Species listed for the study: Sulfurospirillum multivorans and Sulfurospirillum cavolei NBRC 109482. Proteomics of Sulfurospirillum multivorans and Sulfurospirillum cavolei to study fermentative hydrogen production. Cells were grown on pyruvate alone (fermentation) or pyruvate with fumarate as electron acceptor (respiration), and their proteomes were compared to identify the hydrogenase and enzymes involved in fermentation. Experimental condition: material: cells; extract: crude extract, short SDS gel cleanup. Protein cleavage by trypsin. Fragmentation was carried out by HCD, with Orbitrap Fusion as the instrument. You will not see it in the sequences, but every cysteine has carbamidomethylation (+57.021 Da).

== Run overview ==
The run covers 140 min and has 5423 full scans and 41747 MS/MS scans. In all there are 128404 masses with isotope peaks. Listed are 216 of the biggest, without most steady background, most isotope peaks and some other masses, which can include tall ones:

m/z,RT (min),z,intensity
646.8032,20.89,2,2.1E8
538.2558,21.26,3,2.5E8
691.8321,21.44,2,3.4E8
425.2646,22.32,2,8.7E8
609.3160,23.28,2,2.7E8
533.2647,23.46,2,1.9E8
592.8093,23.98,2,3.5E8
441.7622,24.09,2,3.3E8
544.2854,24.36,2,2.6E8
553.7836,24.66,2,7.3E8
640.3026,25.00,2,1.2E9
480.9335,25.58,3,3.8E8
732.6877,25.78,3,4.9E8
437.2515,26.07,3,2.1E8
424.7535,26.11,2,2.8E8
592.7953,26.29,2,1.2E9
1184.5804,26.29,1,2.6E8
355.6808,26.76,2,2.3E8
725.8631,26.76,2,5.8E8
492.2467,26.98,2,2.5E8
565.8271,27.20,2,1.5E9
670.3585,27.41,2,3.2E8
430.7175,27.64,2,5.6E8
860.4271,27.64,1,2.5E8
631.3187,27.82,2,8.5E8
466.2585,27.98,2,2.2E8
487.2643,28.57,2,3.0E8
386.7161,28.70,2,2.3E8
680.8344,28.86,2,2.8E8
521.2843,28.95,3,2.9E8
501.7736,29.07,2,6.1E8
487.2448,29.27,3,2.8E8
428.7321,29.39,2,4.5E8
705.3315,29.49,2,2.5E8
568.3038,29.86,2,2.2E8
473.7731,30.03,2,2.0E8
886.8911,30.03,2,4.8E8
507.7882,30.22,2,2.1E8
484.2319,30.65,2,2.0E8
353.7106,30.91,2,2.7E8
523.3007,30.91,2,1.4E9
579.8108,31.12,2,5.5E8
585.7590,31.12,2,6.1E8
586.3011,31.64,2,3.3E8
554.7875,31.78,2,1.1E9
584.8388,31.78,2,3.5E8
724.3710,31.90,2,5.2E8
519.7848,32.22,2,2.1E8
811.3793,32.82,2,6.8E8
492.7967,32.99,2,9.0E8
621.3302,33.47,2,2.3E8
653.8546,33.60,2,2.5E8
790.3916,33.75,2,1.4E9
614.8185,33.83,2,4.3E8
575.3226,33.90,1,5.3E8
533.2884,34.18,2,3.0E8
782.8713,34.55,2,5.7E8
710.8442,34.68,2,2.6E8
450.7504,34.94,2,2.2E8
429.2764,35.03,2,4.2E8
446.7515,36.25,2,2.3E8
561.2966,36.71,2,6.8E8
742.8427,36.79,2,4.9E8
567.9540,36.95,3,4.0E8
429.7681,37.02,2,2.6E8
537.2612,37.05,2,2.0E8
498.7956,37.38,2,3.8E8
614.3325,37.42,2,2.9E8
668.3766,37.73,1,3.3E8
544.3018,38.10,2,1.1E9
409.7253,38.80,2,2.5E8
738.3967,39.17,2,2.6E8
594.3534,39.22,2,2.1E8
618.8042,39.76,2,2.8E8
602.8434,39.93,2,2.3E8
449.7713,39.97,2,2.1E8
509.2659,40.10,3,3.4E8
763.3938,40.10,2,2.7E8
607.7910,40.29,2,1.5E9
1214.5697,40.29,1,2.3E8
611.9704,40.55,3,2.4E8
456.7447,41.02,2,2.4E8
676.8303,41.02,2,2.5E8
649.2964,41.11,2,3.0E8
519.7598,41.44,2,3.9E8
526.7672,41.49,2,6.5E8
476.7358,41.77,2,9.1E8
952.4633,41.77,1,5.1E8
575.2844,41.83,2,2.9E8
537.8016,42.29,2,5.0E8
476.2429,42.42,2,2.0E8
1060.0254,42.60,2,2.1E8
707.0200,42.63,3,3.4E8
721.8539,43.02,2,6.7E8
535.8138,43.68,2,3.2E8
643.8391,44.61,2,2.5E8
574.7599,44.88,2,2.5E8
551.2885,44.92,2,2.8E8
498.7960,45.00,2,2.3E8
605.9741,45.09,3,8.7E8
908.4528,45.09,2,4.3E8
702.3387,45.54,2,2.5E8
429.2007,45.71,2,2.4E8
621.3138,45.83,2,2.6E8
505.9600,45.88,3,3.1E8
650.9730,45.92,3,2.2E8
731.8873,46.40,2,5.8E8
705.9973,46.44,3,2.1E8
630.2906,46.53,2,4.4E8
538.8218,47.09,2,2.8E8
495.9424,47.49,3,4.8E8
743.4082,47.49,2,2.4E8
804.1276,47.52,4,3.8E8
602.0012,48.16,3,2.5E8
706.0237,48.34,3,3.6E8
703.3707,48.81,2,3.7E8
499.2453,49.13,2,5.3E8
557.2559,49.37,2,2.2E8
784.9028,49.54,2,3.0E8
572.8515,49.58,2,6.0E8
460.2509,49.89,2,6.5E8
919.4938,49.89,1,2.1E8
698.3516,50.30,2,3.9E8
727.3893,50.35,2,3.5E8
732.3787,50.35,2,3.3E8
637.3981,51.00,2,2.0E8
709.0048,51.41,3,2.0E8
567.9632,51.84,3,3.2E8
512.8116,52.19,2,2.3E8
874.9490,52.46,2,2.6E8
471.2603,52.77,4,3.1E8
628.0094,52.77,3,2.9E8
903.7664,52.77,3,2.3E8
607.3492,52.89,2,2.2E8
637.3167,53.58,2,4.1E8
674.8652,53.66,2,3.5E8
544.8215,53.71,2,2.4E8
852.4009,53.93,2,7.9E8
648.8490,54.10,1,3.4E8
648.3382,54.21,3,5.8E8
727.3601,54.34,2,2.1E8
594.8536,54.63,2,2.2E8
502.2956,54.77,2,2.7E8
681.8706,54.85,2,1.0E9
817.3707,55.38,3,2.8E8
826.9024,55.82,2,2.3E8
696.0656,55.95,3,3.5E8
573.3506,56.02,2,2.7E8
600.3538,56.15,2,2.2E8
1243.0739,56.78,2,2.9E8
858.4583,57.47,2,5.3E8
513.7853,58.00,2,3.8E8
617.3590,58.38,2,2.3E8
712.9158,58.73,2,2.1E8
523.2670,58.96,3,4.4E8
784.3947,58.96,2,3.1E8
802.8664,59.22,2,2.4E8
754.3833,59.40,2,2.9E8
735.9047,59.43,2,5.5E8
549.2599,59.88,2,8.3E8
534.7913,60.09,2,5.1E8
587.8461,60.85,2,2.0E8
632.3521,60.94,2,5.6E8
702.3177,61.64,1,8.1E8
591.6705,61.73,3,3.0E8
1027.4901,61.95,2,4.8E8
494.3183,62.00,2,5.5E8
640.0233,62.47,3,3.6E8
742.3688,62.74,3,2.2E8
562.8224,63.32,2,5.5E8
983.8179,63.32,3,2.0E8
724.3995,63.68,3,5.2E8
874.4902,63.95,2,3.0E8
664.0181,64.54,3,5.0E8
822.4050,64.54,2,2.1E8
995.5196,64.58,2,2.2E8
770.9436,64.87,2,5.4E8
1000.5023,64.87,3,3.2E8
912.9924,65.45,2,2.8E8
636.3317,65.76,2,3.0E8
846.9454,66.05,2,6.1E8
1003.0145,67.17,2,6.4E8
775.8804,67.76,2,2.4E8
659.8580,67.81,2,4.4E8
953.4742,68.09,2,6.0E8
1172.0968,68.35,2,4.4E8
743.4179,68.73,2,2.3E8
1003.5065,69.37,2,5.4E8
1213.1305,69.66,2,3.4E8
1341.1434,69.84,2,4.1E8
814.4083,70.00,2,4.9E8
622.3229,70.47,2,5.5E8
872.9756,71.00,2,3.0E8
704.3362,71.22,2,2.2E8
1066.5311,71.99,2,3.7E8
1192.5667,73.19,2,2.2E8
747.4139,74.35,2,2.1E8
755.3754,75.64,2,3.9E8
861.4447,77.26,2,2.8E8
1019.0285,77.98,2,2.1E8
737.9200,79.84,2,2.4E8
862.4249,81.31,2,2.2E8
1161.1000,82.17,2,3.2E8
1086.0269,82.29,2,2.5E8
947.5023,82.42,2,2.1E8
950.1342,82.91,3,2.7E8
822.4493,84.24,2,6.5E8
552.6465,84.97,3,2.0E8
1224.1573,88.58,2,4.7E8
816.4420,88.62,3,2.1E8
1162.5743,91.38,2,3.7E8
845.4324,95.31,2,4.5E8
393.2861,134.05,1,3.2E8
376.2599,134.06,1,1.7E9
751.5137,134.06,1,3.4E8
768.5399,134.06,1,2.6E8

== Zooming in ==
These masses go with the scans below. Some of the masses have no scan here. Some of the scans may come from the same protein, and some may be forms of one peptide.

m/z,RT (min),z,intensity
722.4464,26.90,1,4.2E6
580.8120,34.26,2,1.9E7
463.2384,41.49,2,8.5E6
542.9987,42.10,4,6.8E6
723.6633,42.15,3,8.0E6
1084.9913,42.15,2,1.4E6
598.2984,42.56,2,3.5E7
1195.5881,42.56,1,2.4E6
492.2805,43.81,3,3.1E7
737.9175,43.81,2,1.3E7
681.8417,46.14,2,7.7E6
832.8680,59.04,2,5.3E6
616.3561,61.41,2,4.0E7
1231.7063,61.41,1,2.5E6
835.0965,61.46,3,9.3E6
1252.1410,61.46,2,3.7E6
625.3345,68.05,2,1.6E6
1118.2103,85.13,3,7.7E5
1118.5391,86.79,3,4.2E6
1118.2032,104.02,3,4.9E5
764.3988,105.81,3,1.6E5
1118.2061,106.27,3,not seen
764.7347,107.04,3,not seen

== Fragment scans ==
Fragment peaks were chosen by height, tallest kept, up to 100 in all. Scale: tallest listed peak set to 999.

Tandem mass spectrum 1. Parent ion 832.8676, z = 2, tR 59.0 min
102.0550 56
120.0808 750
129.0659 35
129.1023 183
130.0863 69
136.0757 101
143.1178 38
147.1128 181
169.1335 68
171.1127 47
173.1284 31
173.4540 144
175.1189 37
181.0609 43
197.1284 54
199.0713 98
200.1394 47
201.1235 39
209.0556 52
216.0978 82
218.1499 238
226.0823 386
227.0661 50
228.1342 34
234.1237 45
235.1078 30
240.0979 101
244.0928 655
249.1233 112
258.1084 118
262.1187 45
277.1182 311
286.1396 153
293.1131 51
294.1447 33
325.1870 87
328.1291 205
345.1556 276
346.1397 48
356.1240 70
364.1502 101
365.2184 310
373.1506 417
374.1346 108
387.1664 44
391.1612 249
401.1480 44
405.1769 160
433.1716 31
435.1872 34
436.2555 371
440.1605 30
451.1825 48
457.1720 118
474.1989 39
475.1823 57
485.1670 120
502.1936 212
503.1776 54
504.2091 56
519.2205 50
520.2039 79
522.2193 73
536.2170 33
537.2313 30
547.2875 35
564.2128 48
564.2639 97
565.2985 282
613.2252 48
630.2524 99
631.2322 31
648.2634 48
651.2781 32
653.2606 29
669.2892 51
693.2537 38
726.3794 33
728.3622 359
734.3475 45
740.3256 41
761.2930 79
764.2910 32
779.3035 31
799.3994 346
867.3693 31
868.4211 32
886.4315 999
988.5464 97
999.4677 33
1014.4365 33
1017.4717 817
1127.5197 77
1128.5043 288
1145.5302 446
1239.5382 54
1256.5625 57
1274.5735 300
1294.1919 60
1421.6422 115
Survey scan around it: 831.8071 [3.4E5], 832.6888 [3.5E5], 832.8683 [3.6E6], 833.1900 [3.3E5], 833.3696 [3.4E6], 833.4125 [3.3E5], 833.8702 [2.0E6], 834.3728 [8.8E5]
Proposed sequence: ENFEQMSAYEAFAK
Confidence: high
Source protein: Histidinol-phosphate aminotransferase (hisC, A0AA86E1B8)
Marked peaks: a(1) at 102.0550; imm. F at 120.0808; y(1)-H2O at 129.1023; y(1)-NH3 at 130.0863; imm. Y at 136.0757; y(1) at 147.1128; y(2)-H2O at 200.1394; y(2)-NH3 at 201.1235; a(2) at 216.0978; y(2) at 218.1499; b(2)-H2O at 226.0823; b(2)-NH3 at 227.0661; int. NF-CO at 234.1237; int. AY at 235.1078; int. EQ-H2O at 240.0979; b(2) at 244.0928; int. FE-CO at 249.1233; int. EQ at 258.1084; int. NF at 262.1187; int. FE at 277.1182; int. YE at 293.1131; int. AYE-H2O at 346.1397; int. AYE at 364.1502; y(3) at 365.2184; b(3)-H2O at 373.1506; b(3)-NH3 at 374.1346; int. FEQ-H2O at 387.1664; b(3) at 391.1612; int. FEQ at 405.1769; int. AYEA at 435.1872; y(4) at 436.2555; int. SAYE at 451.1825; b(4)-H2O at 502.1936; b(4)-NH3 at 503.1776; int. NFEQ at 519.2205; b(4) at 520.2039; int. FEQM at 536.2170; y(5)-H2O at 547.2875; y(10)-H2O 2+ at 564.2639; y(5) at 565.2985; b(5)-H2O at 630.2524; b(5)-NH3 at 631.2322; b(5) at 648.2634; y(6) at 728.3622; b(6)-H2O at 761.2930; b(6) at 779.3035; y(7) at 799.3994; y(8)-H2O at 868.4211; y(8) at 886.4315; y(9)-H2O at 999.4677; y(9) at 1017.4717; y(10)-H2O at 1127.5197; y(10)-NH3 at 1128.5043; y(10) at 1145.5302; y(11)-H2O at 1256.5625; y(11) at 1274.5735; y(12) at 1421.6422

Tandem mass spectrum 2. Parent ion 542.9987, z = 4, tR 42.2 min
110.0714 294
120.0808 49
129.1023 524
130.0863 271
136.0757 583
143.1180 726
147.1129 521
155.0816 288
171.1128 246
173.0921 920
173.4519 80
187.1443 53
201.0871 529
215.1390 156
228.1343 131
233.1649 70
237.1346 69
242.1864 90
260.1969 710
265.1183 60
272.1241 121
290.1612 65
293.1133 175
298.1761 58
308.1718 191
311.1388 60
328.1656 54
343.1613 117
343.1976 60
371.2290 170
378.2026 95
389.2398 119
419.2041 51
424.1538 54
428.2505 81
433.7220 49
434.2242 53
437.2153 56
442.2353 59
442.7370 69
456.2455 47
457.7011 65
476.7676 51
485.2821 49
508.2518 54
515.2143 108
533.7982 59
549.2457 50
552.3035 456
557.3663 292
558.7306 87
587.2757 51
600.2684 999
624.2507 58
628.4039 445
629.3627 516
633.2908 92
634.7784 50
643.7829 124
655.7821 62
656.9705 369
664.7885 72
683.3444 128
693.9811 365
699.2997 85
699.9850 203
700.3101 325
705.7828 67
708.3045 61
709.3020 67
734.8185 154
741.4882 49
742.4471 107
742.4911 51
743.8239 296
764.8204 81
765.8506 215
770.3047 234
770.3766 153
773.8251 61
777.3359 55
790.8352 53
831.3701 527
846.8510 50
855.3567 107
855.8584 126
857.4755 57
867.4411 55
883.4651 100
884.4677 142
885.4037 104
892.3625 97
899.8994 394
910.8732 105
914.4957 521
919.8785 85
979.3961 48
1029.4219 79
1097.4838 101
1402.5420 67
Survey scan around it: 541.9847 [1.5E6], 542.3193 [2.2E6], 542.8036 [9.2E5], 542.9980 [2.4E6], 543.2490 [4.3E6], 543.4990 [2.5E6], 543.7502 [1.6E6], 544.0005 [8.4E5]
Proposed sequence: AEAVHMNRYPDDSMYELK
Confidence: high
Source protein: Histidinol-phosphate aminotransferase (hisC, A0AA86E1B8)
Marked peaks: imm. H at 110.0714; y(1)-H2O at 129.1023; y(1)-NH3 at 130.0863; imm. Y at 136.0757; int. AV-CO at 143.1180; y(1) at 147.1129; int. AV at 171.1128; a(2) at 173.0921; b(2) at 201.0871; int. VH at 237.1346; y(2)-H2O at 242.1864; y(2) at 260.1969; int. YE-CO at 265.1183; b(3) at 272.1241; int. YE at 293.1133; int. AVH at 308.1718; y(3)-H2O at 371.2290; y(3) at 389.2398; int. MYE at 424.1538; int. EAVH at 437.2153; b(5) at 508.2518; y(9) 2+ at 549.2457; y(4) at 552.3035; y(14) 3+ at 600.2684; y(15) 3+ at 633.2908; y(16) 3+ at 656.9705; y(5) at 683.3444; y(17) 3+ at 699.9850; b(12) 2+ at 700.3101; b(13)-H2O 2+ at 734.8185; b(13) 2+ at 743.8239; y(12) 2+ at 765.8506; y(6) at 770.3766; y(13) 2+ at 831.3701; y(7) at 885.4037; y(14) 2+ at 899.8994; y(9) at 1097.4838

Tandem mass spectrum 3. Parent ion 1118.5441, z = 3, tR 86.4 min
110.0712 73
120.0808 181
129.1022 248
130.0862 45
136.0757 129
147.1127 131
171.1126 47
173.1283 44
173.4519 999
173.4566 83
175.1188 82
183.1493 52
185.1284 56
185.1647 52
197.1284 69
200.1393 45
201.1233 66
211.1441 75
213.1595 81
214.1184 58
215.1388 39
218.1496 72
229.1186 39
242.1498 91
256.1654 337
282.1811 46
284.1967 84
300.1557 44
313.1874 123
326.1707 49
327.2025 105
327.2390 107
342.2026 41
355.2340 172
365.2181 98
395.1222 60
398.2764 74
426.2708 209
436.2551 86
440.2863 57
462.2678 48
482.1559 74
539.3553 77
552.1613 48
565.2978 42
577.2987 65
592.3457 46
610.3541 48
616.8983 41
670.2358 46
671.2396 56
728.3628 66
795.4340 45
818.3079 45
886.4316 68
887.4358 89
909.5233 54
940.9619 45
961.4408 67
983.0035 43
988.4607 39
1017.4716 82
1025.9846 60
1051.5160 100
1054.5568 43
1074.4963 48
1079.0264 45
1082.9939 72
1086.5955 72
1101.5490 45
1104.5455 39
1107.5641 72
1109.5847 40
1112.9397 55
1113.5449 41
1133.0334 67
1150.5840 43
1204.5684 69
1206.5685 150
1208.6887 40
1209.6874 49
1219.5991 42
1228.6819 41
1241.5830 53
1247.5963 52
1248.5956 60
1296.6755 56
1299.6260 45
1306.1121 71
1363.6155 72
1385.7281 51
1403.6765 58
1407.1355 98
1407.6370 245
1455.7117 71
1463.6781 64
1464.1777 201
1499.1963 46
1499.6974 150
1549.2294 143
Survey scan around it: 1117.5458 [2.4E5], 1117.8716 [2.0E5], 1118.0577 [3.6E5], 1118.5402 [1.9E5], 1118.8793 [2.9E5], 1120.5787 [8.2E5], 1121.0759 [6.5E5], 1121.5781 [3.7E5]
Proposed sequence: AAIVALSDEAFVDASVKENFEQMSAYEAFAK selected as M+2
Confidence: high
Source protein: Histidinol-phosphate aminotransferase (hisC, A0AA86E1B8)
Marked peaks: imm. F at 120.0808; y(1)-H2O at 129.1022; y(1)-NH3 at 130.0862; imm. Y at 136.0757; y(1) at 147.1127; y(2)-H2O at 200.1393; y(2)-NH3 at 201.1233; y(2) at 218.1496; b(3) at 256.1654; int. AIV at 284.1967; a(4) at 327.2390; b(4) at 355.2340; y(3) at 365.2181; a(5) at 398.2764; b(5) at 426.2708; y(4) at 436.2551; b(6) at 539.3553; y(5) at 565.2978; y(6) at 728.3628; y(8) at 886.4316; y(8) isotope at 887.4358; y(9) at 1017.4716; y(19) 2+ at 1082.9939; y(22) 2+ at 1241.5830; y(23) 2+ at 1306.1121; y(24) 2+ at 1363.6155; y(25) 2+ at 1407.1355; y(25) 2+ isotope at 1407.6370; y(26) 2+ at 1463.6781; y(26) 2+ isotope at 1464.1777; y(27) 2+ at 1499.1963; y(27) 2+ isotope at 1499.6974

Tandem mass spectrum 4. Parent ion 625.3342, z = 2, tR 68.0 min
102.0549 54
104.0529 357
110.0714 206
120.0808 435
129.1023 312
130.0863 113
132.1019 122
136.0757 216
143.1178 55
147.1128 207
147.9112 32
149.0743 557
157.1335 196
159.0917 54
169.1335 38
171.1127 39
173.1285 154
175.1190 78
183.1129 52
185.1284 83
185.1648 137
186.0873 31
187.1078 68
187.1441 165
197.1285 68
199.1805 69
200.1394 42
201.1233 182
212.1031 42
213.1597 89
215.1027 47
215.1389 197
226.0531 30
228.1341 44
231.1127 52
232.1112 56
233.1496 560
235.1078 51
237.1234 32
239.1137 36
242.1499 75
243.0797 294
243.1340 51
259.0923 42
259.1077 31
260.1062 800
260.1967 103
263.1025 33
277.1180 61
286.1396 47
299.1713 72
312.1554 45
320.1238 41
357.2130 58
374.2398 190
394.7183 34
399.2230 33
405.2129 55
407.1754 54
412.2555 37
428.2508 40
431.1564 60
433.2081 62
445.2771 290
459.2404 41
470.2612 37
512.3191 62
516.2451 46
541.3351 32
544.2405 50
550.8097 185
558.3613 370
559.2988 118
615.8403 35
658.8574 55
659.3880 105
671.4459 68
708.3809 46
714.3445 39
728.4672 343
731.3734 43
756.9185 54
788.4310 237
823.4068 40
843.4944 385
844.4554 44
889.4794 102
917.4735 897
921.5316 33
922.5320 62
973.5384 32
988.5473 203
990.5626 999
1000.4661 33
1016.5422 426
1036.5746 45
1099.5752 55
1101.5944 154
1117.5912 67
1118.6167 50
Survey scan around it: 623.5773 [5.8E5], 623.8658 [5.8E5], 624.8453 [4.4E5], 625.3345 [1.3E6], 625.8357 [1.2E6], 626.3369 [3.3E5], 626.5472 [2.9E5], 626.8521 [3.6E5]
Proposed sequence: MQFN[Deamidated]GILANLK
Confidence: high
Source protein: Histidinol-phosphate aminotransferase (hisC, A0AA86E1B8)
Marked peaks: imm. M at 104.0529; imm. F at 120.0808; y(1)-H2O at 129.1023; y(1)-NH3 at 130.0863; int. GI-CO at 143.1178; y(1) at 147.1128; int. LA-CO at 157.1335; int. GI at 171.1127; int. LA at 185.1284; int. AN at 186.0873; int. NL-CO at 200.1394; int. NL at 228.1341; a(2) at 232.1112; int. FN[Deamidated]-CO at 235.1078; b(2)-NH3 at 243.0797; b(2) at 260.1062; y(2) at 260.1967; int. FN[Deamidated] at 263.1025; int. N[Deamidated]GI at 286.1396; int. LAN at 299.1713; int. FN[Deamidated]G at 320.1238; y(3)-NH3 at 357.2130; y(3) at 374.2398; int. N[Deamidated]GIL at 399.2230; b(3) at 407.1754; int. ILAN at 412.2555; y(4)-NH3 at 428.2508; int. FN[Deamidated]GI at 433.2081; y(4) at 445.2771; y(5)-NH3 at 541.3351; y(5) at 558.3613; y(6) at 671.4459; y(7) at 728.4672; y(8) at 843.4944; y(9)-NH3 at 973.5384; y(9) at 990.5626; y(10)-NH3 at 1101.5944; y(10) at 1118.6167

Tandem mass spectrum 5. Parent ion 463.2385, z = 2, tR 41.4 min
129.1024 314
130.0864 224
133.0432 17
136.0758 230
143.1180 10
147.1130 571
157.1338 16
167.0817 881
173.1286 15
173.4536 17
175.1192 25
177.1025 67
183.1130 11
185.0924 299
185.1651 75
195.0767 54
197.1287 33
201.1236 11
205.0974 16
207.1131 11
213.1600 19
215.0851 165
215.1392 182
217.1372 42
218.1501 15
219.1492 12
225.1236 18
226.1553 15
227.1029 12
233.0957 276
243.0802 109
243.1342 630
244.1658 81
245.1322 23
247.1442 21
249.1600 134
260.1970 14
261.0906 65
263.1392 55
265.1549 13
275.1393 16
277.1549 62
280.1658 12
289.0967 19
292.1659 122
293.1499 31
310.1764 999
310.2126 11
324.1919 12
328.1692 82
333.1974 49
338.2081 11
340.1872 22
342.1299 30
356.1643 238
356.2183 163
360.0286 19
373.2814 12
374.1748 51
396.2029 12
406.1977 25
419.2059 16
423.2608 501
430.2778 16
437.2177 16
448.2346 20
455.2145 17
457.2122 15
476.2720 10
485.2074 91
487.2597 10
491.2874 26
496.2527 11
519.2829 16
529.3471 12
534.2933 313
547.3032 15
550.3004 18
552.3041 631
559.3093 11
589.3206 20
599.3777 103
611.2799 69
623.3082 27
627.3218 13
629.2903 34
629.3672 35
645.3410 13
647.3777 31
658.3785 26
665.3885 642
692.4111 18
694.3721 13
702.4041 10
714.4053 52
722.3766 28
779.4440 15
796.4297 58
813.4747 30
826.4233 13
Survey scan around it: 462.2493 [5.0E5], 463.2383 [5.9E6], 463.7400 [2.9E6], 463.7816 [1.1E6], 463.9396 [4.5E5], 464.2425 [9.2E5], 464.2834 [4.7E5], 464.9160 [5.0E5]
Proposed sequence: EMLEIYK
Confidence: high
Source protein: Histidinol-phosphate aminotransferase (hisC, A0AA86E1B8)
Marked peaks: y(1)-H2O at 129.1024; y(1)-NH3 at 130.0864; imm. Y at 136.0758; y(1) at 147.1130; int. LE-CO at 215.1392; int. ML-CO at 217.1372; int. LE-H2O at 225.1236; a(2) at 233.0957; b(2)-H2O at 243.0802; int. LE at 243.1342; int. ML at 245.1322; int. IY-CO at 249.1600; b(2) at 261.0906; int. IY at 277.1549; y(2)-H2O at 292.1659; y(2)-NH3 at 293.1499; y(2) at 310.1764; y(5)-H2O 2+ at 324.1919; y(5) 2+ at 333.1974; int. LEI-H2O at 338.2081; b(3)-H2O at 356.1643; int. LEI at 356.2183; b(3) at 374.1748; int. EIY at 406.1977; y(3) at 423.2608; b(4)-H2O at 485.2074; int. MLEI at 487.2597; int. LEIY at 519.2829; y(4)-H2O at 534.2933; y(4) at 552.3041; y(5)-H2O at 647.3777; y(5) at 665.3885; y(6) at 796.4297
Looks chimeric with: IVDPEILK/2 at m/z 463.78, with b(2) at 213.1600; y(2) at 260.1970; y(3) at 373.2814; y(5) at 599.3777; y(6) at 714.4053; y(7) at 813.4747

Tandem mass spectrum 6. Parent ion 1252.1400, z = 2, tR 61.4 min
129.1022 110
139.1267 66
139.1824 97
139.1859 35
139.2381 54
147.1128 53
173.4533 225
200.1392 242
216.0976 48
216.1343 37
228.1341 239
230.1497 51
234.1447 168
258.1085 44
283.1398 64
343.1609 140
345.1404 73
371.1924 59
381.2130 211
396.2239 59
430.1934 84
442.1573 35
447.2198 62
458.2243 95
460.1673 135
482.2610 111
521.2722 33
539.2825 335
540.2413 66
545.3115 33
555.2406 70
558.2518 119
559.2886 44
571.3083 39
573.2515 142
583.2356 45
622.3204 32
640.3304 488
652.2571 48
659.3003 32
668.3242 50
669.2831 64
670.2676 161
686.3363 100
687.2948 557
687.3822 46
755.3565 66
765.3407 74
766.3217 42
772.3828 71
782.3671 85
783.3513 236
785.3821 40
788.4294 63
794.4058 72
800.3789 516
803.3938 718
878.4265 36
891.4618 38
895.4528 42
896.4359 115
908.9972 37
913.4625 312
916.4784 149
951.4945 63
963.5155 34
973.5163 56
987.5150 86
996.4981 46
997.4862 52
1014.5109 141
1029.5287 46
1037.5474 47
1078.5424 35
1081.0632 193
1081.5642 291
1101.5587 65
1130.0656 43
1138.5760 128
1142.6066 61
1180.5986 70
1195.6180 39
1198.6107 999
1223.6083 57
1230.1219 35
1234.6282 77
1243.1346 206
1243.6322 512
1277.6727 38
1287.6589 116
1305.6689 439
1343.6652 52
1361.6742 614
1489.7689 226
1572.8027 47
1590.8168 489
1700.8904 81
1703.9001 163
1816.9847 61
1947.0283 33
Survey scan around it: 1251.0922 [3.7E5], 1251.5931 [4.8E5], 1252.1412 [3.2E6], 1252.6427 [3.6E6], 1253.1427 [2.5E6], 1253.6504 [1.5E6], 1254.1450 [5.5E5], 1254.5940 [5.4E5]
Proposed sequence: NIDSQELITKYPNAIYTGTFSK
Confidence: high
Source protein: Histidinol-phosphate aminotransferase (hisC, A0AA86E1B8)
Marked peaks: y(1)-H2O at 129.1022; y(1) at 147.1128; a(2) at 200.1392; int. SQ at 216.0976; y(2)-H2O at 216.1343; b(2) at 228.1341; int. TK at 230.1497; y(2) at 234.1447; int. QE at 258.1085; int. PNA at 283.1398; b(3) at 343.1609; int. SQE at 345.1404; int. QEL at 371.1924; y(3) at 381.2130; int. PNAI at 396.2239; b(4) at 430.1934; int. SQEL at 458.2243; int. DSQE at 460.1673; y(4) at 482.2610; y(5)-H2O at 521.2722; y(5) at 539.2825; b(5)-H2O at 540.2413; b(5) at 558.2518; int. PNAIY at 559.2886; y(6)-H2O at 622.3204; y(6) at 640.3304; a(6) at 659.3003; b(6)-H2O at 669.2831; b(6)-NH3 at 670.2676; b(6) at 687.2948; a(7) at 772.3828; b(7)-H2O at 782.3671; b(7)-NH3 at 783.3513; y(7)-H2O at 785.3821; b(14) 2+ at 794.4058; b(7) at 800.3789; y(7) at 803.3938; b(8)-H2O at 895.4528; b(8)-NH3 at 896.4359; y(16) 2+ at 908.9972; b(8) at 913.4625; y(8) at 916.4784; y(17) 2+ at 973.5163; y(9) at 987.5150; b(9)-H2O at 996.4981; b(9)-NH3 at 997.4862; b(9) at 1014.5109; y(18) 2+ at 1037.5474; y(19) 2+ at 1081.0632; y(19) 2+ isotope at 1081.5642; y(10) at 1101.5587; y(20)-NH3 2+ at 1130.0656; y(20) 2+ at 1138.5760; b(10) at 1142.6066; y(11)-H2O at 1180.5986; y(11) at 1198.6107; precursor-H2O 2+ at 1243.1346; precursor-NH3 2+ at 1243.6322; a(11) at 1277.6727; b(11)-H2O at 1287.6589; b(11) at 1305.6689; y(12)-H2O at 1343.6652; y(12) at 1361.6742; y(13) at 1489.7689; y(14)-H2O at 1572.8027; y(14) at 1590.8168; b(15) at 1700.8904; y(15) at 1703.9001; y(16) at 1816.9847

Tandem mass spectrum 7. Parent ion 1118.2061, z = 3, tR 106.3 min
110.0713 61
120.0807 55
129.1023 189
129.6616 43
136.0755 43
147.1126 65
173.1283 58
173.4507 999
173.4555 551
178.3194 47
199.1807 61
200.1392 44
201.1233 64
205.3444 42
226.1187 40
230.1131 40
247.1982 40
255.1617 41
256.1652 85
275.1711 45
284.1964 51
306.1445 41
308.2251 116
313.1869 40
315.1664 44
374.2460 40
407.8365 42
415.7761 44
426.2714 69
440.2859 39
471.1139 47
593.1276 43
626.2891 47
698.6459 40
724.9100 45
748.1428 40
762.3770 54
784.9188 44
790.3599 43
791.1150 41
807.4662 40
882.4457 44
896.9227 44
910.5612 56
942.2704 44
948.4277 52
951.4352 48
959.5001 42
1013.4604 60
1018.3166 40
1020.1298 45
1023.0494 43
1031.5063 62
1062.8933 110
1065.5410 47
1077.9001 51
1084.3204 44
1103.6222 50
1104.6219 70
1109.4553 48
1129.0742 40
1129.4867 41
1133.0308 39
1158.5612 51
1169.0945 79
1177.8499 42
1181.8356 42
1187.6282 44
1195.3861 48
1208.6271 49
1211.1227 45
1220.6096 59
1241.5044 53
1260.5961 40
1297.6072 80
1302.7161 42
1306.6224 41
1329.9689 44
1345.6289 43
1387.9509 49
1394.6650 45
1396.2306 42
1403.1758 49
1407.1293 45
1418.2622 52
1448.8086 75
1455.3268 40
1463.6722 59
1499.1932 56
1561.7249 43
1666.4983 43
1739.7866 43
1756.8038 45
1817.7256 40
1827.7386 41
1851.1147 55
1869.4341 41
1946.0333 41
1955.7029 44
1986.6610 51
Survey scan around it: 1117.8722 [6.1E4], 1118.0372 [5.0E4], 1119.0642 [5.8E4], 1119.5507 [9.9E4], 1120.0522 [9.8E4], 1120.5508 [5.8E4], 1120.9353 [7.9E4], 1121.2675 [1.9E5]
Proposed sequence: AAIVALSDEAFVDASVKENFEQMSAYEAFAK selected as M+1
Confidence: very low
Source protein: Histidinol-phosphate aminotransferase (hisC, A0AA86E1B8), if the peptide is right
Marked peaks: imm. F at 120.0807; y(1)-H2O at 129.1023; imm. Y at 136.0755; y(1) at 147.1126; y(2)-H2O at 200.1392; y(2)-NH3 at 201.1233; b(3) at 256.1652; b(5) at 426.2714; b(12) at 1187.6282; y(25) 2+ at 1407.1293; y(26) 2+ at 1463.6722; y(27) 2+ at 1499.1932

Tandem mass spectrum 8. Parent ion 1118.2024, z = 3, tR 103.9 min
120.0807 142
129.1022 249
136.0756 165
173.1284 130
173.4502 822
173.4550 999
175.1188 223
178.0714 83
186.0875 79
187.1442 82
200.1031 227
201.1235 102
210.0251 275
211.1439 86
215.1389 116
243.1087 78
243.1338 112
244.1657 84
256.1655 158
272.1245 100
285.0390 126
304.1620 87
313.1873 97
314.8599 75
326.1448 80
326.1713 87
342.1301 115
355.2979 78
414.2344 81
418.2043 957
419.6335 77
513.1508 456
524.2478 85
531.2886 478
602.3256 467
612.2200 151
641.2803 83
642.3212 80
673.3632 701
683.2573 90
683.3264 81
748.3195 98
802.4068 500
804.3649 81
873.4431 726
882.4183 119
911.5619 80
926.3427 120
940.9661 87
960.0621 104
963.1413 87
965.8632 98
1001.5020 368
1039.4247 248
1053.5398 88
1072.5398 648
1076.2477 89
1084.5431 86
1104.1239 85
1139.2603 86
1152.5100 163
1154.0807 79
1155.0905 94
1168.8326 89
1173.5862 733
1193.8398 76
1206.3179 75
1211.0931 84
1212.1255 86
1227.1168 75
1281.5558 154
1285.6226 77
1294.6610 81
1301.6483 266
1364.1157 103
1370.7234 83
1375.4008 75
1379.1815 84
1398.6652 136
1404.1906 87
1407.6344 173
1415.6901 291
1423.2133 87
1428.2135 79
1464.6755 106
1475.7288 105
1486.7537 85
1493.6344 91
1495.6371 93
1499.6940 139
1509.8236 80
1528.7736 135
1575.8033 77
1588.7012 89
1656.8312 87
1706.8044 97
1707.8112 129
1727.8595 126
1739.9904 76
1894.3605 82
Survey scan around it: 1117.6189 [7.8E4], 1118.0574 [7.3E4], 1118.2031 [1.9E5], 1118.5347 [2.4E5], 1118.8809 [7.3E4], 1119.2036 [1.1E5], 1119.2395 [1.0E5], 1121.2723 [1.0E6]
Proposed sequence: none found

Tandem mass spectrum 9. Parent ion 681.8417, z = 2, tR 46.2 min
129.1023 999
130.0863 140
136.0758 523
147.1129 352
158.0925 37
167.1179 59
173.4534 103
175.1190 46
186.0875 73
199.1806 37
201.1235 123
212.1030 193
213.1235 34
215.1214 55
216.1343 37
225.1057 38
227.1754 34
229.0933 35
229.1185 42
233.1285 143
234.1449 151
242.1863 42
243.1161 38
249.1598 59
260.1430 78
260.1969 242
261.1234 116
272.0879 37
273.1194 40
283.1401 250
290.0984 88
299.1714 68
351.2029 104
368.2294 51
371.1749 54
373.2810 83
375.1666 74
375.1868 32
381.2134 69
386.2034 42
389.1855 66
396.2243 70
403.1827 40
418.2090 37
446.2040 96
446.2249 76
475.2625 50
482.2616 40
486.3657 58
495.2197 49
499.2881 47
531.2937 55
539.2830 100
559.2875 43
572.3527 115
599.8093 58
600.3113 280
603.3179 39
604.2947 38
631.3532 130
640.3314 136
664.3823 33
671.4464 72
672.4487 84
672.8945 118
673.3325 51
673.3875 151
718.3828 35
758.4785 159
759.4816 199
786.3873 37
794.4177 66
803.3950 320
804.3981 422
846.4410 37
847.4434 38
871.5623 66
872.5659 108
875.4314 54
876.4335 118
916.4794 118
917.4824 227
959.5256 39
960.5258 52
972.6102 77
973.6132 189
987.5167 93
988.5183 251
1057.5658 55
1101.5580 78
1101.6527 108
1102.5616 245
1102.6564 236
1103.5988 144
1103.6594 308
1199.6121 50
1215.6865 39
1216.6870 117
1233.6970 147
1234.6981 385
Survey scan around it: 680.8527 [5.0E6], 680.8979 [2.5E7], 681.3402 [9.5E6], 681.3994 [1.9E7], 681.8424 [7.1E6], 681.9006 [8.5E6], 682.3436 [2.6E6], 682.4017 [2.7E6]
Proposed sequence: YPNAIYTGTFSK selected as M+1
Confidence: high
Source protein: Histidinol-phosphate aminotransferase (hisC, A0AA86E1B8)
Marked peaks: y(1)-H2O at 129.1023; y(1)-NH3 at 130.0863; imm. Y at 136.0758; y(1) at 147.1129; y(2)-H2O at 216.1343; a(2) at 233.1285; y(2) at 234.1449; b(2)-H2O at 243.1161; b(2) at 261.1234; int. PNA at 283.1401; int. NAI at 299.1714; b(3) at 375.1666; y(3) at 381.2134; int. PNAI at 396.2243; a(4) at 418.2090; b(4) at 446.2040; y(4) at 482.2616; a(5) at 531.2937; y(5) at 539.2830; b(5) at 559.2875; y(11) 2+ at 599.8093; y(11) 2+ isotope at 600.3113; y(6) at 640.3314; y(7) at 803.3950; y(7) isotope at 804.3981; y(8) at 916.4794; y(8) isotope at 917.4824; y(9) at 987.5167; y(9) isotope at 988.5183; y(10) at 1101.5580; y(10) isotope at 1102.5616

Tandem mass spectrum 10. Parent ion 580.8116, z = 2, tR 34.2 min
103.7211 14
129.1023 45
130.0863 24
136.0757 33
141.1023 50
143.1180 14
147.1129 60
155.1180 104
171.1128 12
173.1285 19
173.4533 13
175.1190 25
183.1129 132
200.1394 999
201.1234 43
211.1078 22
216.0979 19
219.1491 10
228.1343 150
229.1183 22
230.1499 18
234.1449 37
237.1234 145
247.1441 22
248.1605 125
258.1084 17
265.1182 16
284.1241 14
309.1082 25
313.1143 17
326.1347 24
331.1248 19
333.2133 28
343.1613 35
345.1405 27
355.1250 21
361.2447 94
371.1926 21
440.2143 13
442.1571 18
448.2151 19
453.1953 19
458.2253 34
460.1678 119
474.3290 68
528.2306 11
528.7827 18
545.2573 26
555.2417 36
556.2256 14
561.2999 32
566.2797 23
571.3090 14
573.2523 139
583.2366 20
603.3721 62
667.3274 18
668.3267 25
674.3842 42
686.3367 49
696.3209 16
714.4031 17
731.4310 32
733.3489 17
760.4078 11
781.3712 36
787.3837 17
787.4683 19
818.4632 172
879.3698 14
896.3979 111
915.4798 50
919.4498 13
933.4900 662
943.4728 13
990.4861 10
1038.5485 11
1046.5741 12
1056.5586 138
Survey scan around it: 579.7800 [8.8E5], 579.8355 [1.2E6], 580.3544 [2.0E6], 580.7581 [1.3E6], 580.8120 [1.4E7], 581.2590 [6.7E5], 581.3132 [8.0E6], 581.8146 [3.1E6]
Against scan 6, this peptide measures about 1342.66 Da lighter. Recurring here: that scan's b(2), b(3) and y(1). Moved by the same mass: that scan's y(14) to 248.1605 (y(2) here), y(15) to 361.2447 (y(3) here), y(16) to 474.3290 (y(4) here).
Proposed sequence: NIDSQELITK
Confidence: high
Source protein: Histidinol-phosphate aminotransferase (hisC, A0AA86E1B8)
Marked peaks: y(1)-H2O at 129.1023; y(1)-NH3 at 130.0863; y(1) at 147.1129; a(2) at 200.1394; int. ID-CO at 201.1234; b(2)-NH3 at 211.1078; int. SQ at 216.0979; b(2) at 228.1343; int. ID at 229.1183; y(2)-H2O at 230.1499; y(2) at 248.1605; int. QE at 258.1084; int. DSQ-H2O at 313.1143; b(3)-NH3 at 326.1347; int. DSQ at 331.1248; b(3) at 343.1613; int. SQE at 345.1405; y(3) at 361.2447; int. QEL at 371.1926; int. SQEL at 458.2253; int. DSQE at 460.1678; y(4) at 474.3290; y(5) at 603.3721; y(6)-NH3 at 714.4031; y(6) at 731.4310; y(7) at 818.4632; y(8)-H2O at 915.4798; y(8) at 933.4900; y(9) at 1046.5741

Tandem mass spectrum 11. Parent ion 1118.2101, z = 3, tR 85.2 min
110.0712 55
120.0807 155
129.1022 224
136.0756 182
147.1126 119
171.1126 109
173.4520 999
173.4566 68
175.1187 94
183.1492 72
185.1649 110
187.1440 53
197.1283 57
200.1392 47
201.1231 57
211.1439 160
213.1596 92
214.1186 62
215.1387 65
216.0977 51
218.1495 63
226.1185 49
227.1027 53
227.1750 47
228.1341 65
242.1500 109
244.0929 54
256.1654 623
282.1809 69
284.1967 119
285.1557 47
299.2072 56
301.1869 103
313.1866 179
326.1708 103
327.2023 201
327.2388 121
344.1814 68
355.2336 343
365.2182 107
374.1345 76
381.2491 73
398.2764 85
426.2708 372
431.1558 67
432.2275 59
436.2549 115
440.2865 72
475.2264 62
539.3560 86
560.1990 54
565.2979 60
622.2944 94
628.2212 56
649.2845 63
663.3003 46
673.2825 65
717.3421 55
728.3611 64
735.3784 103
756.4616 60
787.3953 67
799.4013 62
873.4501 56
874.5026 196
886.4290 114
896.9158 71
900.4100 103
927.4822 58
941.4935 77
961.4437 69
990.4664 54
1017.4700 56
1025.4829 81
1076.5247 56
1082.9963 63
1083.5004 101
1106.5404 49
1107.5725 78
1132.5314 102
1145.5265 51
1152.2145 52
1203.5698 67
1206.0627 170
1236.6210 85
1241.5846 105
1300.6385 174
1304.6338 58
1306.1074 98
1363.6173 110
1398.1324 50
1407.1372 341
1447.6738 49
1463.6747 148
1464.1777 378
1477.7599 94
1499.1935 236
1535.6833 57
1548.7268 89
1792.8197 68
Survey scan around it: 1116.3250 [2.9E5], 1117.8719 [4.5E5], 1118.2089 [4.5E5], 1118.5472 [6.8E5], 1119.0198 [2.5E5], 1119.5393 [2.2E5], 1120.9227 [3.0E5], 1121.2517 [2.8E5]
Proposed sequence: AAIVALSDEAFVDASVKENFEQMSAYEAFAK selected as M+1
Confidence: high
Source protein: Histidinol-phosphate aminotransferase (hisC, A0AA86E1B8)
Marked peaks: imm. F at 120.0807; y(1)-H2O at 129.1022; imm. Y at 136.0756; y(1) at 147.1126; int. VA at 171.1126; int. IV-CO at 185.1649; y(2)-H2O at 200.1392; y(2)-NH3 at 201.1231; int. IV at 213.1596; int. EN-CO at 216.0977; y(2) at 218.1495; int. EN at 244.0929; b(3) at 256.1654; int. AIV at 284.1967; a(4) at 327.2388; b(4) at 355.2336; y(3) at 365.2182; a(5) at 398.2764; b(5) at 426.2708; y(4) at 436.2549; b(6) at 539.3560; y(5) at 565.2979; y(6) at 728.3611; y(7) at 799.4013; y(8) at 886.4290; y(15) 2+ at 896.9158; b(10) at 941.4935; y(9) at 1017.4700; y(18) 2+ at 1025.4829; y(19) 2+ at 1082.9963; y(19) 2+ isotope at 1083.5004; y(20) 2+ at 1132.5314; y(10) at 1145.5265; y(21) 2+ at 1206.0627; y(22) 2+ at 1241.5846; y(23) 2+ at 1306.1074; y(24) 2+ at 1363.6173; y(25)-H2O 2+ at 1398.1324; y(25) 2+ at 1407.1372; y(26) 2+ at 1463.6747; y(26) 2+ isotope at 1464.1777; y(27) 2+ at 1499.1935; y(13) at 1535.6833; y(28) 2+ at 1548.7268; y(15) at 1792.8197

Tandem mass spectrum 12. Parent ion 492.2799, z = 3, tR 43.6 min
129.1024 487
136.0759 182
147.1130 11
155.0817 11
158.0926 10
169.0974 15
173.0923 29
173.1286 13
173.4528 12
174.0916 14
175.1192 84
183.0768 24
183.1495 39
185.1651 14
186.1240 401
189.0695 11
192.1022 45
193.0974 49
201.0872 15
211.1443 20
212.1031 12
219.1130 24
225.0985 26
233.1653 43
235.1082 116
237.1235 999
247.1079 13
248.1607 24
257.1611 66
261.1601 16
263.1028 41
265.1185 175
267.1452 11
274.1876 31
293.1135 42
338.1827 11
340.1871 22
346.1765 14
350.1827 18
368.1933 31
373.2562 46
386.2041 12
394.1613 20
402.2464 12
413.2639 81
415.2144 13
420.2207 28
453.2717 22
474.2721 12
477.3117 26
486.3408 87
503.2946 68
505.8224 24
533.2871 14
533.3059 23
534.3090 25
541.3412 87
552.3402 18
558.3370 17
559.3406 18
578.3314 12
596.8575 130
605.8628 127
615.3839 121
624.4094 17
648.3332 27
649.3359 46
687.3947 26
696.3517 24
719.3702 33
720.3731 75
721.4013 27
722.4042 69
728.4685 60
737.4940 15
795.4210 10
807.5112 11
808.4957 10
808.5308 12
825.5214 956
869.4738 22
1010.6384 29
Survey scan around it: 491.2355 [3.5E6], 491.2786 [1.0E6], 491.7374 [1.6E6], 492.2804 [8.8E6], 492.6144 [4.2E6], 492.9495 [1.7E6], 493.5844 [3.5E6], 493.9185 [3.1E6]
Proposed sequence: TYEAGKPIELVVR
Confidence: high
Source protein: Histidinol-phosphate aminotransferase (hisC, A0AA86E1B8)
Marked peaks: imm. Y at 136.0759; y(1)-NH3 at 158.0926; int. EA-CO at 173.0923; y(1) at 175.1192; int. EA-H2O at 183.0768; int. PI-CO at 183.1495; int. GK at 186.1240; int. EA at 201.0872; int. PI at 211.1443; a(2) at 237.1235; b(2)-H2O at 247.1079; y(2)-NH3 at 257.1611; b(2) at 265.1185; y(2) at 274.1876; int. YE at 293.1135; int. PIE at 340.1871; y(3) at 373.2562; int. EAGK at 386.2041; b(3) at 394.1613; y(7) 2+ at 413.2639; int. PIEL at 453.2717; y(8) 2+ at 477.3117; y(4) at 486.3408; y(9) 2+ at 505.8224; y(10) 2+ at 541.3412; int. PIELV at 552.3402; y(11)-H2O 2+ at 596.8575; y(11) 2+ at 605.8628; y(5) at 615.3839; y(12) 2+ at 687.3947; y(6) at 728.4685; y(7)-H2O at 807.5112; y(7)-NH3 at 808.4957; y(7) at 825.5214; y(9) at 1010.6384

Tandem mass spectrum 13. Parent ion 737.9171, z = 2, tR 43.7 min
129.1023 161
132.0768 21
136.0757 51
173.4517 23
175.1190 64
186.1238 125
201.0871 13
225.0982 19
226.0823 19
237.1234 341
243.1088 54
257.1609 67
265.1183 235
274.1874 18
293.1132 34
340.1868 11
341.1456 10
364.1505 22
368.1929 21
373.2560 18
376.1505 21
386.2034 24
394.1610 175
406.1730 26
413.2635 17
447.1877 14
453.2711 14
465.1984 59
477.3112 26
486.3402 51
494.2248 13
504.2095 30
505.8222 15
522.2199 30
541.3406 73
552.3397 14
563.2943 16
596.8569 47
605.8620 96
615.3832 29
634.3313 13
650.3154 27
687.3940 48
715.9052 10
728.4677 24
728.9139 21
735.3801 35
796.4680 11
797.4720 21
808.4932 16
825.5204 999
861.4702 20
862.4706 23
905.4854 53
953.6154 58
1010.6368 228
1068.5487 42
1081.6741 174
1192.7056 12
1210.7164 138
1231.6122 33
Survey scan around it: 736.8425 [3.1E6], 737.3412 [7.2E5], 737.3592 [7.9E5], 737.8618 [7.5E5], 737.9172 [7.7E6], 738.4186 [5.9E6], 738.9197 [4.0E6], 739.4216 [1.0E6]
Same neutral mass as scan 12, at another charge and at about the same time. Recurring here: that scan's y(7), y(7) 2+, y(8) 2+, y(9), y(9) 2+, y(10) 2+, y(11) 2+ and y(12) 2+.
Proposed sequence: TYEAGKPIELVVR
Confidence: high
Source protein: Histidinol-phosphate aminotransferase (hisC, A0AA86E1B8)
Marked peaks: imm. Y at 136.0757; y(1) at 175.1190; int. GK at 186.1238; int. EA at 201.0871; a(2) at 237.1234; y(2)-NH3 at 257.1609; b(2) at 265.1183; y(2) at 274.1874; int. YE at 293.1132; int. PIE at 340.1868; int. YEA at 364.1505; y(3) at 373.2560; b(3)-H2O at 376.1505; int. EAGK at 386.2034; b(3) at 394.1610; y(7) 2+ at 413.2635; b(4)-H2O at 447.1877; int. PIEL at 453.2711; b(4) at 465.1984; y(8) 2+ at 477.3112; y(4) at 486.3402; a(5) at 494.2248; b(5)-H2O at 504.2095; y(9) 2+ at 505.8222; b(5) at 522.2199; y(10) 2+ at 541.3406; int. PIELV at 552.3397; y(11)-H2O 2+ at 596.8569; y(11) 2+ at 605.8620; y(5) at 615.3832; b(6) at 650.3154; y(12) 2+ at 687.3940; y(6) at 728.4677; precursor-H2O 2+ at 728.9139; y(7)-NH3 at 808.4932; y(7) at 825.5204; y(8) at 953.6154; y(9) at 1010.6368; y(10) at 1081.6741; y(11)-H2O at 1192.7056; y(11) at 1210.7164

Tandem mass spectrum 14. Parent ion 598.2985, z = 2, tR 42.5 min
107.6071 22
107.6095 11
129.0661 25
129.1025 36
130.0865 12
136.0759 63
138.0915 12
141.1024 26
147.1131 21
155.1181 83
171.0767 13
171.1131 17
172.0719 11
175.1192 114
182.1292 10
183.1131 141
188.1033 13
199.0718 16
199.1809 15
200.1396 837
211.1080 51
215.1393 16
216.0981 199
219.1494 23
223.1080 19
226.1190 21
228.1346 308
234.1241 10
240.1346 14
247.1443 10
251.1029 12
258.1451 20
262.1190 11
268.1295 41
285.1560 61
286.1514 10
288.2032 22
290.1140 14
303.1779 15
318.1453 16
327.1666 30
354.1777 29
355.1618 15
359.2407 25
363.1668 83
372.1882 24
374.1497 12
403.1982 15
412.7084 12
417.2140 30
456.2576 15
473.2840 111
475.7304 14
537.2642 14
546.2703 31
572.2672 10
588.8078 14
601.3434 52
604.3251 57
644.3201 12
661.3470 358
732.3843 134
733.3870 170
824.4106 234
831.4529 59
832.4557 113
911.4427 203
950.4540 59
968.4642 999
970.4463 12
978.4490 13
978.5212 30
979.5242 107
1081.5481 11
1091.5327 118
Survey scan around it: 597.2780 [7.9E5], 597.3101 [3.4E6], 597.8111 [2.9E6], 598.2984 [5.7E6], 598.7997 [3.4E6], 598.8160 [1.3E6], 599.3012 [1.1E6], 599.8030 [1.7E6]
Proposed sequence: NLGSYGMNAIR
Confidence: high
Source protein: Histidinol-phosphate aminotransferase (hisC, A0AA86E1B8)
Marked peaks: imm. Y at 136.0759; int. LG at 171.1131; y(1) at 175.1192; a(2) at 200.1396; b(2)-NH3 at 211.1080; int. SY-CO at 223.1080; b(2) at 228.1346; int. LGS-H2O at 240.1346; int. SY at 251.1029; int. LGS at 258.1451; b(3)-NH3 at 268.1295; b(3) at 285.1560; y(2) at 288.2032; b(4)-H2O at 354.1777; b(4)-NH3 at 355.1618; y(3) at 359.2407; b(4) at 372.1882; int. GMNA at 374.1497; y(7) 2+ at 412.7084; y(4)-NH3 at 456.2576; y(4) at 473.2840; y(9)-H2O 2+ at 475.7304; y(5) at 604.3251; y(6)-NH3 at 644.3201; y(6) at 661.3470; y(7) at 824.4106; y(8) at 911.4427; y(9)-H2O at 950.4540; y(9) at 968.4642; y(10) at 1081.5481

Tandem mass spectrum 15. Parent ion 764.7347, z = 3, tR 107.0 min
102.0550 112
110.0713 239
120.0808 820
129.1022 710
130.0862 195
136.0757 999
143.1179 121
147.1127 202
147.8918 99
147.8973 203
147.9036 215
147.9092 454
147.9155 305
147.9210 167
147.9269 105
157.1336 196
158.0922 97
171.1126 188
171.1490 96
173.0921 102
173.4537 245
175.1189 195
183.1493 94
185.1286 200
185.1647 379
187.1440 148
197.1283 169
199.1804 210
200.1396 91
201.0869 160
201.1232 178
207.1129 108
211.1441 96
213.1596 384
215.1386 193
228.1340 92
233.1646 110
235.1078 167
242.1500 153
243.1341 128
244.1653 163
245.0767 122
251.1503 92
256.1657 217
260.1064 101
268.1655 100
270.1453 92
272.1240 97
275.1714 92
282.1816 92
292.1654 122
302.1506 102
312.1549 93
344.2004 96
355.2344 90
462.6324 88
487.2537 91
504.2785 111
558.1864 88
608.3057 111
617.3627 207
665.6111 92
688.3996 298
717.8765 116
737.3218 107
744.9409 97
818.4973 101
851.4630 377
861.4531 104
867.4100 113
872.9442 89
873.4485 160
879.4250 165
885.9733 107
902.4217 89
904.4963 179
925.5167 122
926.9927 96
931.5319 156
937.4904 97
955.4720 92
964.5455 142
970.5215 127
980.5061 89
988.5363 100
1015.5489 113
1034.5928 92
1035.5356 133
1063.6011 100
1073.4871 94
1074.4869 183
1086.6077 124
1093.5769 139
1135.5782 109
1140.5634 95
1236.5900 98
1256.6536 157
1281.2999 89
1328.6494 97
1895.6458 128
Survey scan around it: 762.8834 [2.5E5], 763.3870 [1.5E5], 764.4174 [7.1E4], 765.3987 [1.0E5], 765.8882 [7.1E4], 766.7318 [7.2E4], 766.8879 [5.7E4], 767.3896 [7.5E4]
Proposed sequence: VLMAGITFAMYEIYALQTGAK selected as M+1
Confidence: high
Source protein: Histidinol-phosphate aminotransferase (hisC, A0AA86E1B8)
Marked peaks: imm. E at 102.0550; imm. F at 120.0808; y(1)-H2O at 129.1022; y(1)-NH3 at 130.0862; imm. Y at 136.0757; y(1) at 147.1127; a(2) at 185.1647; y(2)-H2O at 200.1396; y(2)-NH3 at 201.1232; b(2) at 213.1596; int. AGI at 242.1500; int. MAG at 260.1064; y(3) at 275.1714; b(3) at 344.2004; y(5)-NH3 at 487.2537; y(5) at 504.2785; y(6) at 617.3627; y(7) at 688.3996; y(8) at 851.4630; b(9) at 904.4963; y(9) at 964.5455; b(10) at 1035.5356; y(11) at 1256.6536

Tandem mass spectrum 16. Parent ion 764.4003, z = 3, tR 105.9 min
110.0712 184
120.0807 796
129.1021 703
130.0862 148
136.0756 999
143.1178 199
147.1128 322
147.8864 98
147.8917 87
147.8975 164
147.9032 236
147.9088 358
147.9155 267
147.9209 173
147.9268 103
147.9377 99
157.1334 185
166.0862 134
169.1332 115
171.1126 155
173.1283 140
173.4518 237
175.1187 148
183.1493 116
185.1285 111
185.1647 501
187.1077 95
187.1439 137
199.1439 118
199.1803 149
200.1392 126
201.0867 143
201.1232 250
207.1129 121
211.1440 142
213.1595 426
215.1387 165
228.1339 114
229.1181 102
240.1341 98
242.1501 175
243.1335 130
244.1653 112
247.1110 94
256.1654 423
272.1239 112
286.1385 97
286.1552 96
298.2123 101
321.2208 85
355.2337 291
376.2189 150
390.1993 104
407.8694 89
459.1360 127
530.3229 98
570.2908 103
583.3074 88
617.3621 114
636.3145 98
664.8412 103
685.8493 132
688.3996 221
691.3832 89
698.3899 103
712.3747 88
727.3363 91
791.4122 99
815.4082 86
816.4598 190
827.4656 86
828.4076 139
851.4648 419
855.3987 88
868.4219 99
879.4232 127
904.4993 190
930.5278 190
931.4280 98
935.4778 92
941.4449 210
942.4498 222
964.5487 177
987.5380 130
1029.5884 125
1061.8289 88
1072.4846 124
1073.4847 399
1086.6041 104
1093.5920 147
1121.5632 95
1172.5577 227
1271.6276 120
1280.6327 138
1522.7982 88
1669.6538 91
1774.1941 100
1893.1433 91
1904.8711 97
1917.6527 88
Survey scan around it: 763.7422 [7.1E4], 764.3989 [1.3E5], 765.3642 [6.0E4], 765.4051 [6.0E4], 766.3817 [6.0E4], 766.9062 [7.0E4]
Proposed sequence: VLMAGITFAMYEIYALQTGAK
Confidence: fairly high
Source protein: Histidinol-phosphate aminotransferase (hisC, A0AA86E1B8)
Marked peaks: imm. F at 120.0807; y(1)-H2O at 129.1021; y(1)-NH3 at 130.0862; imm. Y at 136.0756; y(1) at 147.1128; a(2) at 185.1647; y(2)-H2O at 200.1392; y(2)-NH3 at 201.1232; b(2) at 213.1595; int. AGI at 242.1501; y(4) at 376.2189; y(6) at 617.3621; y(7) at 688.3996; y(8) at 851.4648; b(9) at 904.4993; y(9) at 964.5487; y(10) at 1093.5920

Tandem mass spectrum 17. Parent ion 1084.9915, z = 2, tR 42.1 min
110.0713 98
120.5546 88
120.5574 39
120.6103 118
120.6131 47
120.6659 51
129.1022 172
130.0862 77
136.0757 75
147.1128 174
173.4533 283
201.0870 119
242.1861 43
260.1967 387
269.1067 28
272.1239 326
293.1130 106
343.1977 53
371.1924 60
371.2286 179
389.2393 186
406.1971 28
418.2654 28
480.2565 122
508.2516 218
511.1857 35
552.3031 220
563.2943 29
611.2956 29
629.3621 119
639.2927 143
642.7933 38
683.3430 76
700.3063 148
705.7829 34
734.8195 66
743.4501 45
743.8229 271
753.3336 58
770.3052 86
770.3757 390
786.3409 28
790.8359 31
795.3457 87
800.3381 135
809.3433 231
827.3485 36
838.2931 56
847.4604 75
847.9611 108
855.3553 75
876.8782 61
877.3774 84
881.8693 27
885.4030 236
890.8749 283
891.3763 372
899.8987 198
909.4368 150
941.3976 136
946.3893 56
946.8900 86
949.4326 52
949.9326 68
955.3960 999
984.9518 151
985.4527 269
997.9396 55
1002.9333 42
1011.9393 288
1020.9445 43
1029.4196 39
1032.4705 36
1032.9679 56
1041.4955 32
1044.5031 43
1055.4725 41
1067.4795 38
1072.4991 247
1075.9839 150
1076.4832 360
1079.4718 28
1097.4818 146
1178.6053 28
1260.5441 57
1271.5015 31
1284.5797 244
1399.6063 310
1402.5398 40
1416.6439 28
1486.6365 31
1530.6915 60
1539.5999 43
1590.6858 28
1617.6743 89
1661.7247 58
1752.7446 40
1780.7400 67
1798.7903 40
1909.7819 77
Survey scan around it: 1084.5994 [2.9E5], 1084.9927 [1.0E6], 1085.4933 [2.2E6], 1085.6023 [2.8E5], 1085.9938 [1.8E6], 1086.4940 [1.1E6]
The same neutral mass as scan 2, at another charge and at about the same time. Recurring here: scan 2's y(2), y(3), y(4), y(5), y(6), y(7), y(9) and y(14) 2+.
Proposed sequence: AEAVHMNRYPDDSMYELK
Confidence: high
Source protein: Histidinol-phosphate aminotransferase (hisC, A0AA86E1B8)
Marked peaks: imm. H at 110.0713; y(1)-H2O at 129.1022; y(1)-NH3 at 130.0862; imm. Y at 136.0757; y(1) at 147.1128; b(2) at 201.0870; y(2)-H2O at 242.1861; y(2) at 260.1967; int. HM at 269.1067; b(3) at 272.1239; int. YE at 293.1130; a(4) at 343.1977; b(4) at 371.1924; y(3)-H2O at 371.2286; y(3) at 389.2393; int. YEL at 406.1971; a(5) at 480.2565; b(5) at 508.2516; int. SMYE at 511.1857; y(4) at 552.3031; a(6) at 611.2956; b(6) at 639.2927; b(11) 2+ at 642.7933; y(5) at 683.3430; b(12) 2+ at 700.3063; b(13)-H2O 2+ at 734.8195; b(13) 2+ at 743.8229; b(7) at 753.3336; y(6) at 770.3757; b(14)-H2O 2+ at 800.3381; b(14) 2+ at 809.3433; b(15)-H2O 2+ at 881.8693; y(7) at 885.4030; b(15) 2+ at 890.8749; y(14)-NH3 2+ at 891.3763; y(14) 2+ at 899.8987; b(8) at 909.4368; b(16)-H2O 2+ at 946.3893; b(16)-NH3 2+ at 946.8900; y(15) 2+ at 949.4326; y(15) 2+ isotope at 949.9326; b(16) 2+ at 955.3960; y(16) 2+ at 984.9518; y(16) 2+ isotope at 985.4527; b(17)-H2O 2+ at 1002.9333; b(17) 2+ at 1011.9393; a(9) at 1044.5031; b(9)-NH3 at 1055.4725; b(9) at 1072.4991; precursor-H2O 2+ at 1075.9839; precursor-NH3 2+ at 1076.4832; y(9)-H2O at 1079.4718; y(9) at 1097.4818; y(10) at 1260.5441; b(11) at 1284.5797; b(12) at 1399.6063; y(11) at 1416.6439; b(13) at 1486.6365; y(12) at 1530.6915; b(14) at 1617.6743; y(13) at 1661.7247; a(15) at 1752.7446; b(15) at 1780.7400; y(14) at 1798.7903; b(16) at 1909.7819

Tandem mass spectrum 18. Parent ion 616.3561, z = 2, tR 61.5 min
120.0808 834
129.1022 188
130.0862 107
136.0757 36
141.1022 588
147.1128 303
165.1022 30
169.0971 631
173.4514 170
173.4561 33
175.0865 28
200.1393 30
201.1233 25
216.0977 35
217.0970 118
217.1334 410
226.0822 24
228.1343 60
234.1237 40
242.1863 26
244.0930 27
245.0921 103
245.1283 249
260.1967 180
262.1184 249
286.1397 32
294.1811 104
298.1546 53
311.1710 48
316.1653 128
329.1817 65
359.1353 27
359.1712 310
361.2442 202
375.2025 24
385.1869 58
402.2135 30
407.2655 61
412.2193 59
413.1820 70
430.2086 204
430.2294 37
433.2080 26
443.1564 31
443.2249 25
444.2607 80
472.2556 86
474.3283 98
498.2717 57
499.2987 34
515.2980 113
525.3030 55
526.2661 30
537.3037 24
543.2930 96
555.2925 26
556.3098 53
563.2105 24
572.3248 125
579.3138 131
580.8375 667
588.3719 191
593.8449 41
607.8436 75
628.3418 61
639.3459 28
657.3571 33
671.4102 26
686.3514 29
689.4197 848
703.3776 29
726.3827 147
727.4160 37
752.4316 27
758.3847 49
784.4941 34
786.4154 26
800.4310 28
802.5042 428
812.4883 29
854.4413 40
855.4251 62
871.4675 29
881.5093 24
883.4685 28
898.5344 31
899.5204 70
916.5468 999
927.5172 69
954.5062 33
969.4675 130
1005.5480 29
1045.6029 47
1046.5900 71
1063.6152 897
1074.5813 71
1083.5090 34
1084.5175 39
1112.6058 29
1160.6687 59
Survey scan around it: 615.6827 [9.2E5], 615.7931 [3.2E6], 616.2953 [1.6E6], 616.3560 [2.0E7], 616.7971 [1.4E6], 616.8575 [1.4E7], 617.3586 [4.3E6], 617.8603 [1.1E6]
Proposed sequence: APFNITNLTLK
Confidence: high
Source protein: Histidinol-phosphate aminotransferase (hisC, A0AA86E1B8)
Marked peaks: imm. F at 120.0808; y(1)-H2O at 129.1022; y(1)-NH3 at 130.0862; a(2) at 141.1022; y(1) at 147.1128; b(2) at 169.0971; int. NI-CO at 200.1393; int. TN at 216.0977; int. PF-CO at 217.1334; int. NI at 228.1343; y(2)-H2O at 242.1863; int. PF at 245.1283; y(2) at 260.1967; b(3)-H2O at 298.1546; int. NIT-H2O at 311.1710; b(3) at 316.1653; int. NIT at 329.1817; int. PFN at 359.1712; y(3) at 361.2442; int. FNI at 375.2025; a(4) at 402.2135; b(4)-NH3 at 413.1820; b(4) at 430.2086; int. TNLT at 430.2294; int. NITN at 443.2249; int. PFNI at 472.2556; y(4) at 474.3283; a(5) at 515.2980; b(5)-NH3 at 526.2661; b(5) at 543.2930; y(10)-NH3 2+ at 572.3248; y(10) 2+ at 580.8375; y(5) at 588.3719; precursor-NH3 2+ at 607.8436; y(6)-H2O at 671.4102; y(6) at 689.4197; b(7) at 758.3847; y(7)-H2O at 784.4941; y(7) at 802.5042; b(8)-NH3 at 854.4413; b(8) at 871.4675; y(8)-H2O at 898.5344; y(8)-NH3 at 899.5204; y(8) at 916.5468; b(9)-H2O at 954.5062; y(9)-H2O at 1045.6029; y(9)-NH3 at 1046.5900; y(9) at 1063.6152; y(10) at 1160.6687
Looks chimeric with: FNNEFGDIFK/2 at m/z 615.79, with b(2) at 262.1184; y(2) at 294.1811; y(3) at 407.2655; y(5) at 579.3138; y(6) at 726.3827; y(7) at 855.4251; y(8) at 969.4675; y(9) at 1083.5090

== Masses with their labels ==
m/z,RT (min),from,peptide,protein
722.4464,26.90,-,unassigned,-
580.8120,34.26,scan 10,NIDSQELITK,hisC
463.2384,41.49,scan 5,EMLEIYK,hisC
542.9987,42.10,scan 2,AEAVHMNRYPDDSMYELK,hisC
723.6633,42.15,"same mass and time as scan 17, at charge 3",AEAVHMNRYPDDSMYELK,hisC
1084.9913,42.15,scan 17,AEAVHMNRYPDDSMYELK,hisC
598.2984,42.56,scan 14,NLGSYGMNAIR,hisC
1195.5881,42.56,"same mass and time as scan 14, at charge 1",NLGSYGMNAIR,hisC
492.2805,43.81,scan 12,TYEAGKPIELVVR,hisC
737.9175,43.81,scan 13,TYEAGKPIELVVR,hisC
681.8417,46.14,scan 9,YPNAIYTGTFSK selected as M+1,hisC
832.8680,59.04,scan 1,ENFEQMSAYEAFAK,hisC
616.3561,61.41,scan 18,APFNITNLTLK,hisC
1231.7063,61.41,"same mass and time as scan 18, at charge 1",APFNITNLTLK,hisC
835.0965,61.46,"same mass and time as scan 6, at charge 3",NIDSQELITKYPNAIYTGTFSK,hisC
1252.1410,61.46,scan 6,NIDSQELITKYPNAIYTGTFSK,hisC
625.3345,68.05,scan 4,MQFN[Deamidated]GILANLK,hisC
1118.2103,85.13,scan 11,AAIVALSDEAFVDASVKENFEQMSAYEAFAK selected as M+1,hisC
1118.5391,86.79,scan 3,AAIVALSDEAFVDASVKENFEQMSAYEAFAK selected as M+2,hisC
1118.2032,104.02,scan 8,unassigned,-
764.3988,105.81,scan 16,VLMAGITFAMYEIYALQTGAK,hisC
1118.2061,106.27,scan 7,AAIVALSDEAFVDASVKENFEQMSAYEAFAK selected as M+1 (only a guess),"hisC, if the peptide is right"
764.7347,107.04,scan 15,VLMAGITFAMYEIYALQTGAK selected as M+1,hisC

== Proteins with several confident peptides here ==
- Scans 1, 2, 3, 4, 5, 6, 9, 10, 11, 12, 13, 14, 15, 16, 17 and 18: 12 peptides of Histidinol-phosphate aminotransferase (hisC, A0AA86E1B8). These scans cover residues 1-24, 55-72, 110-130, 143-149, 206-227, 254-295 and 335-345 of its 366 residues. Scan 7 may belong here too.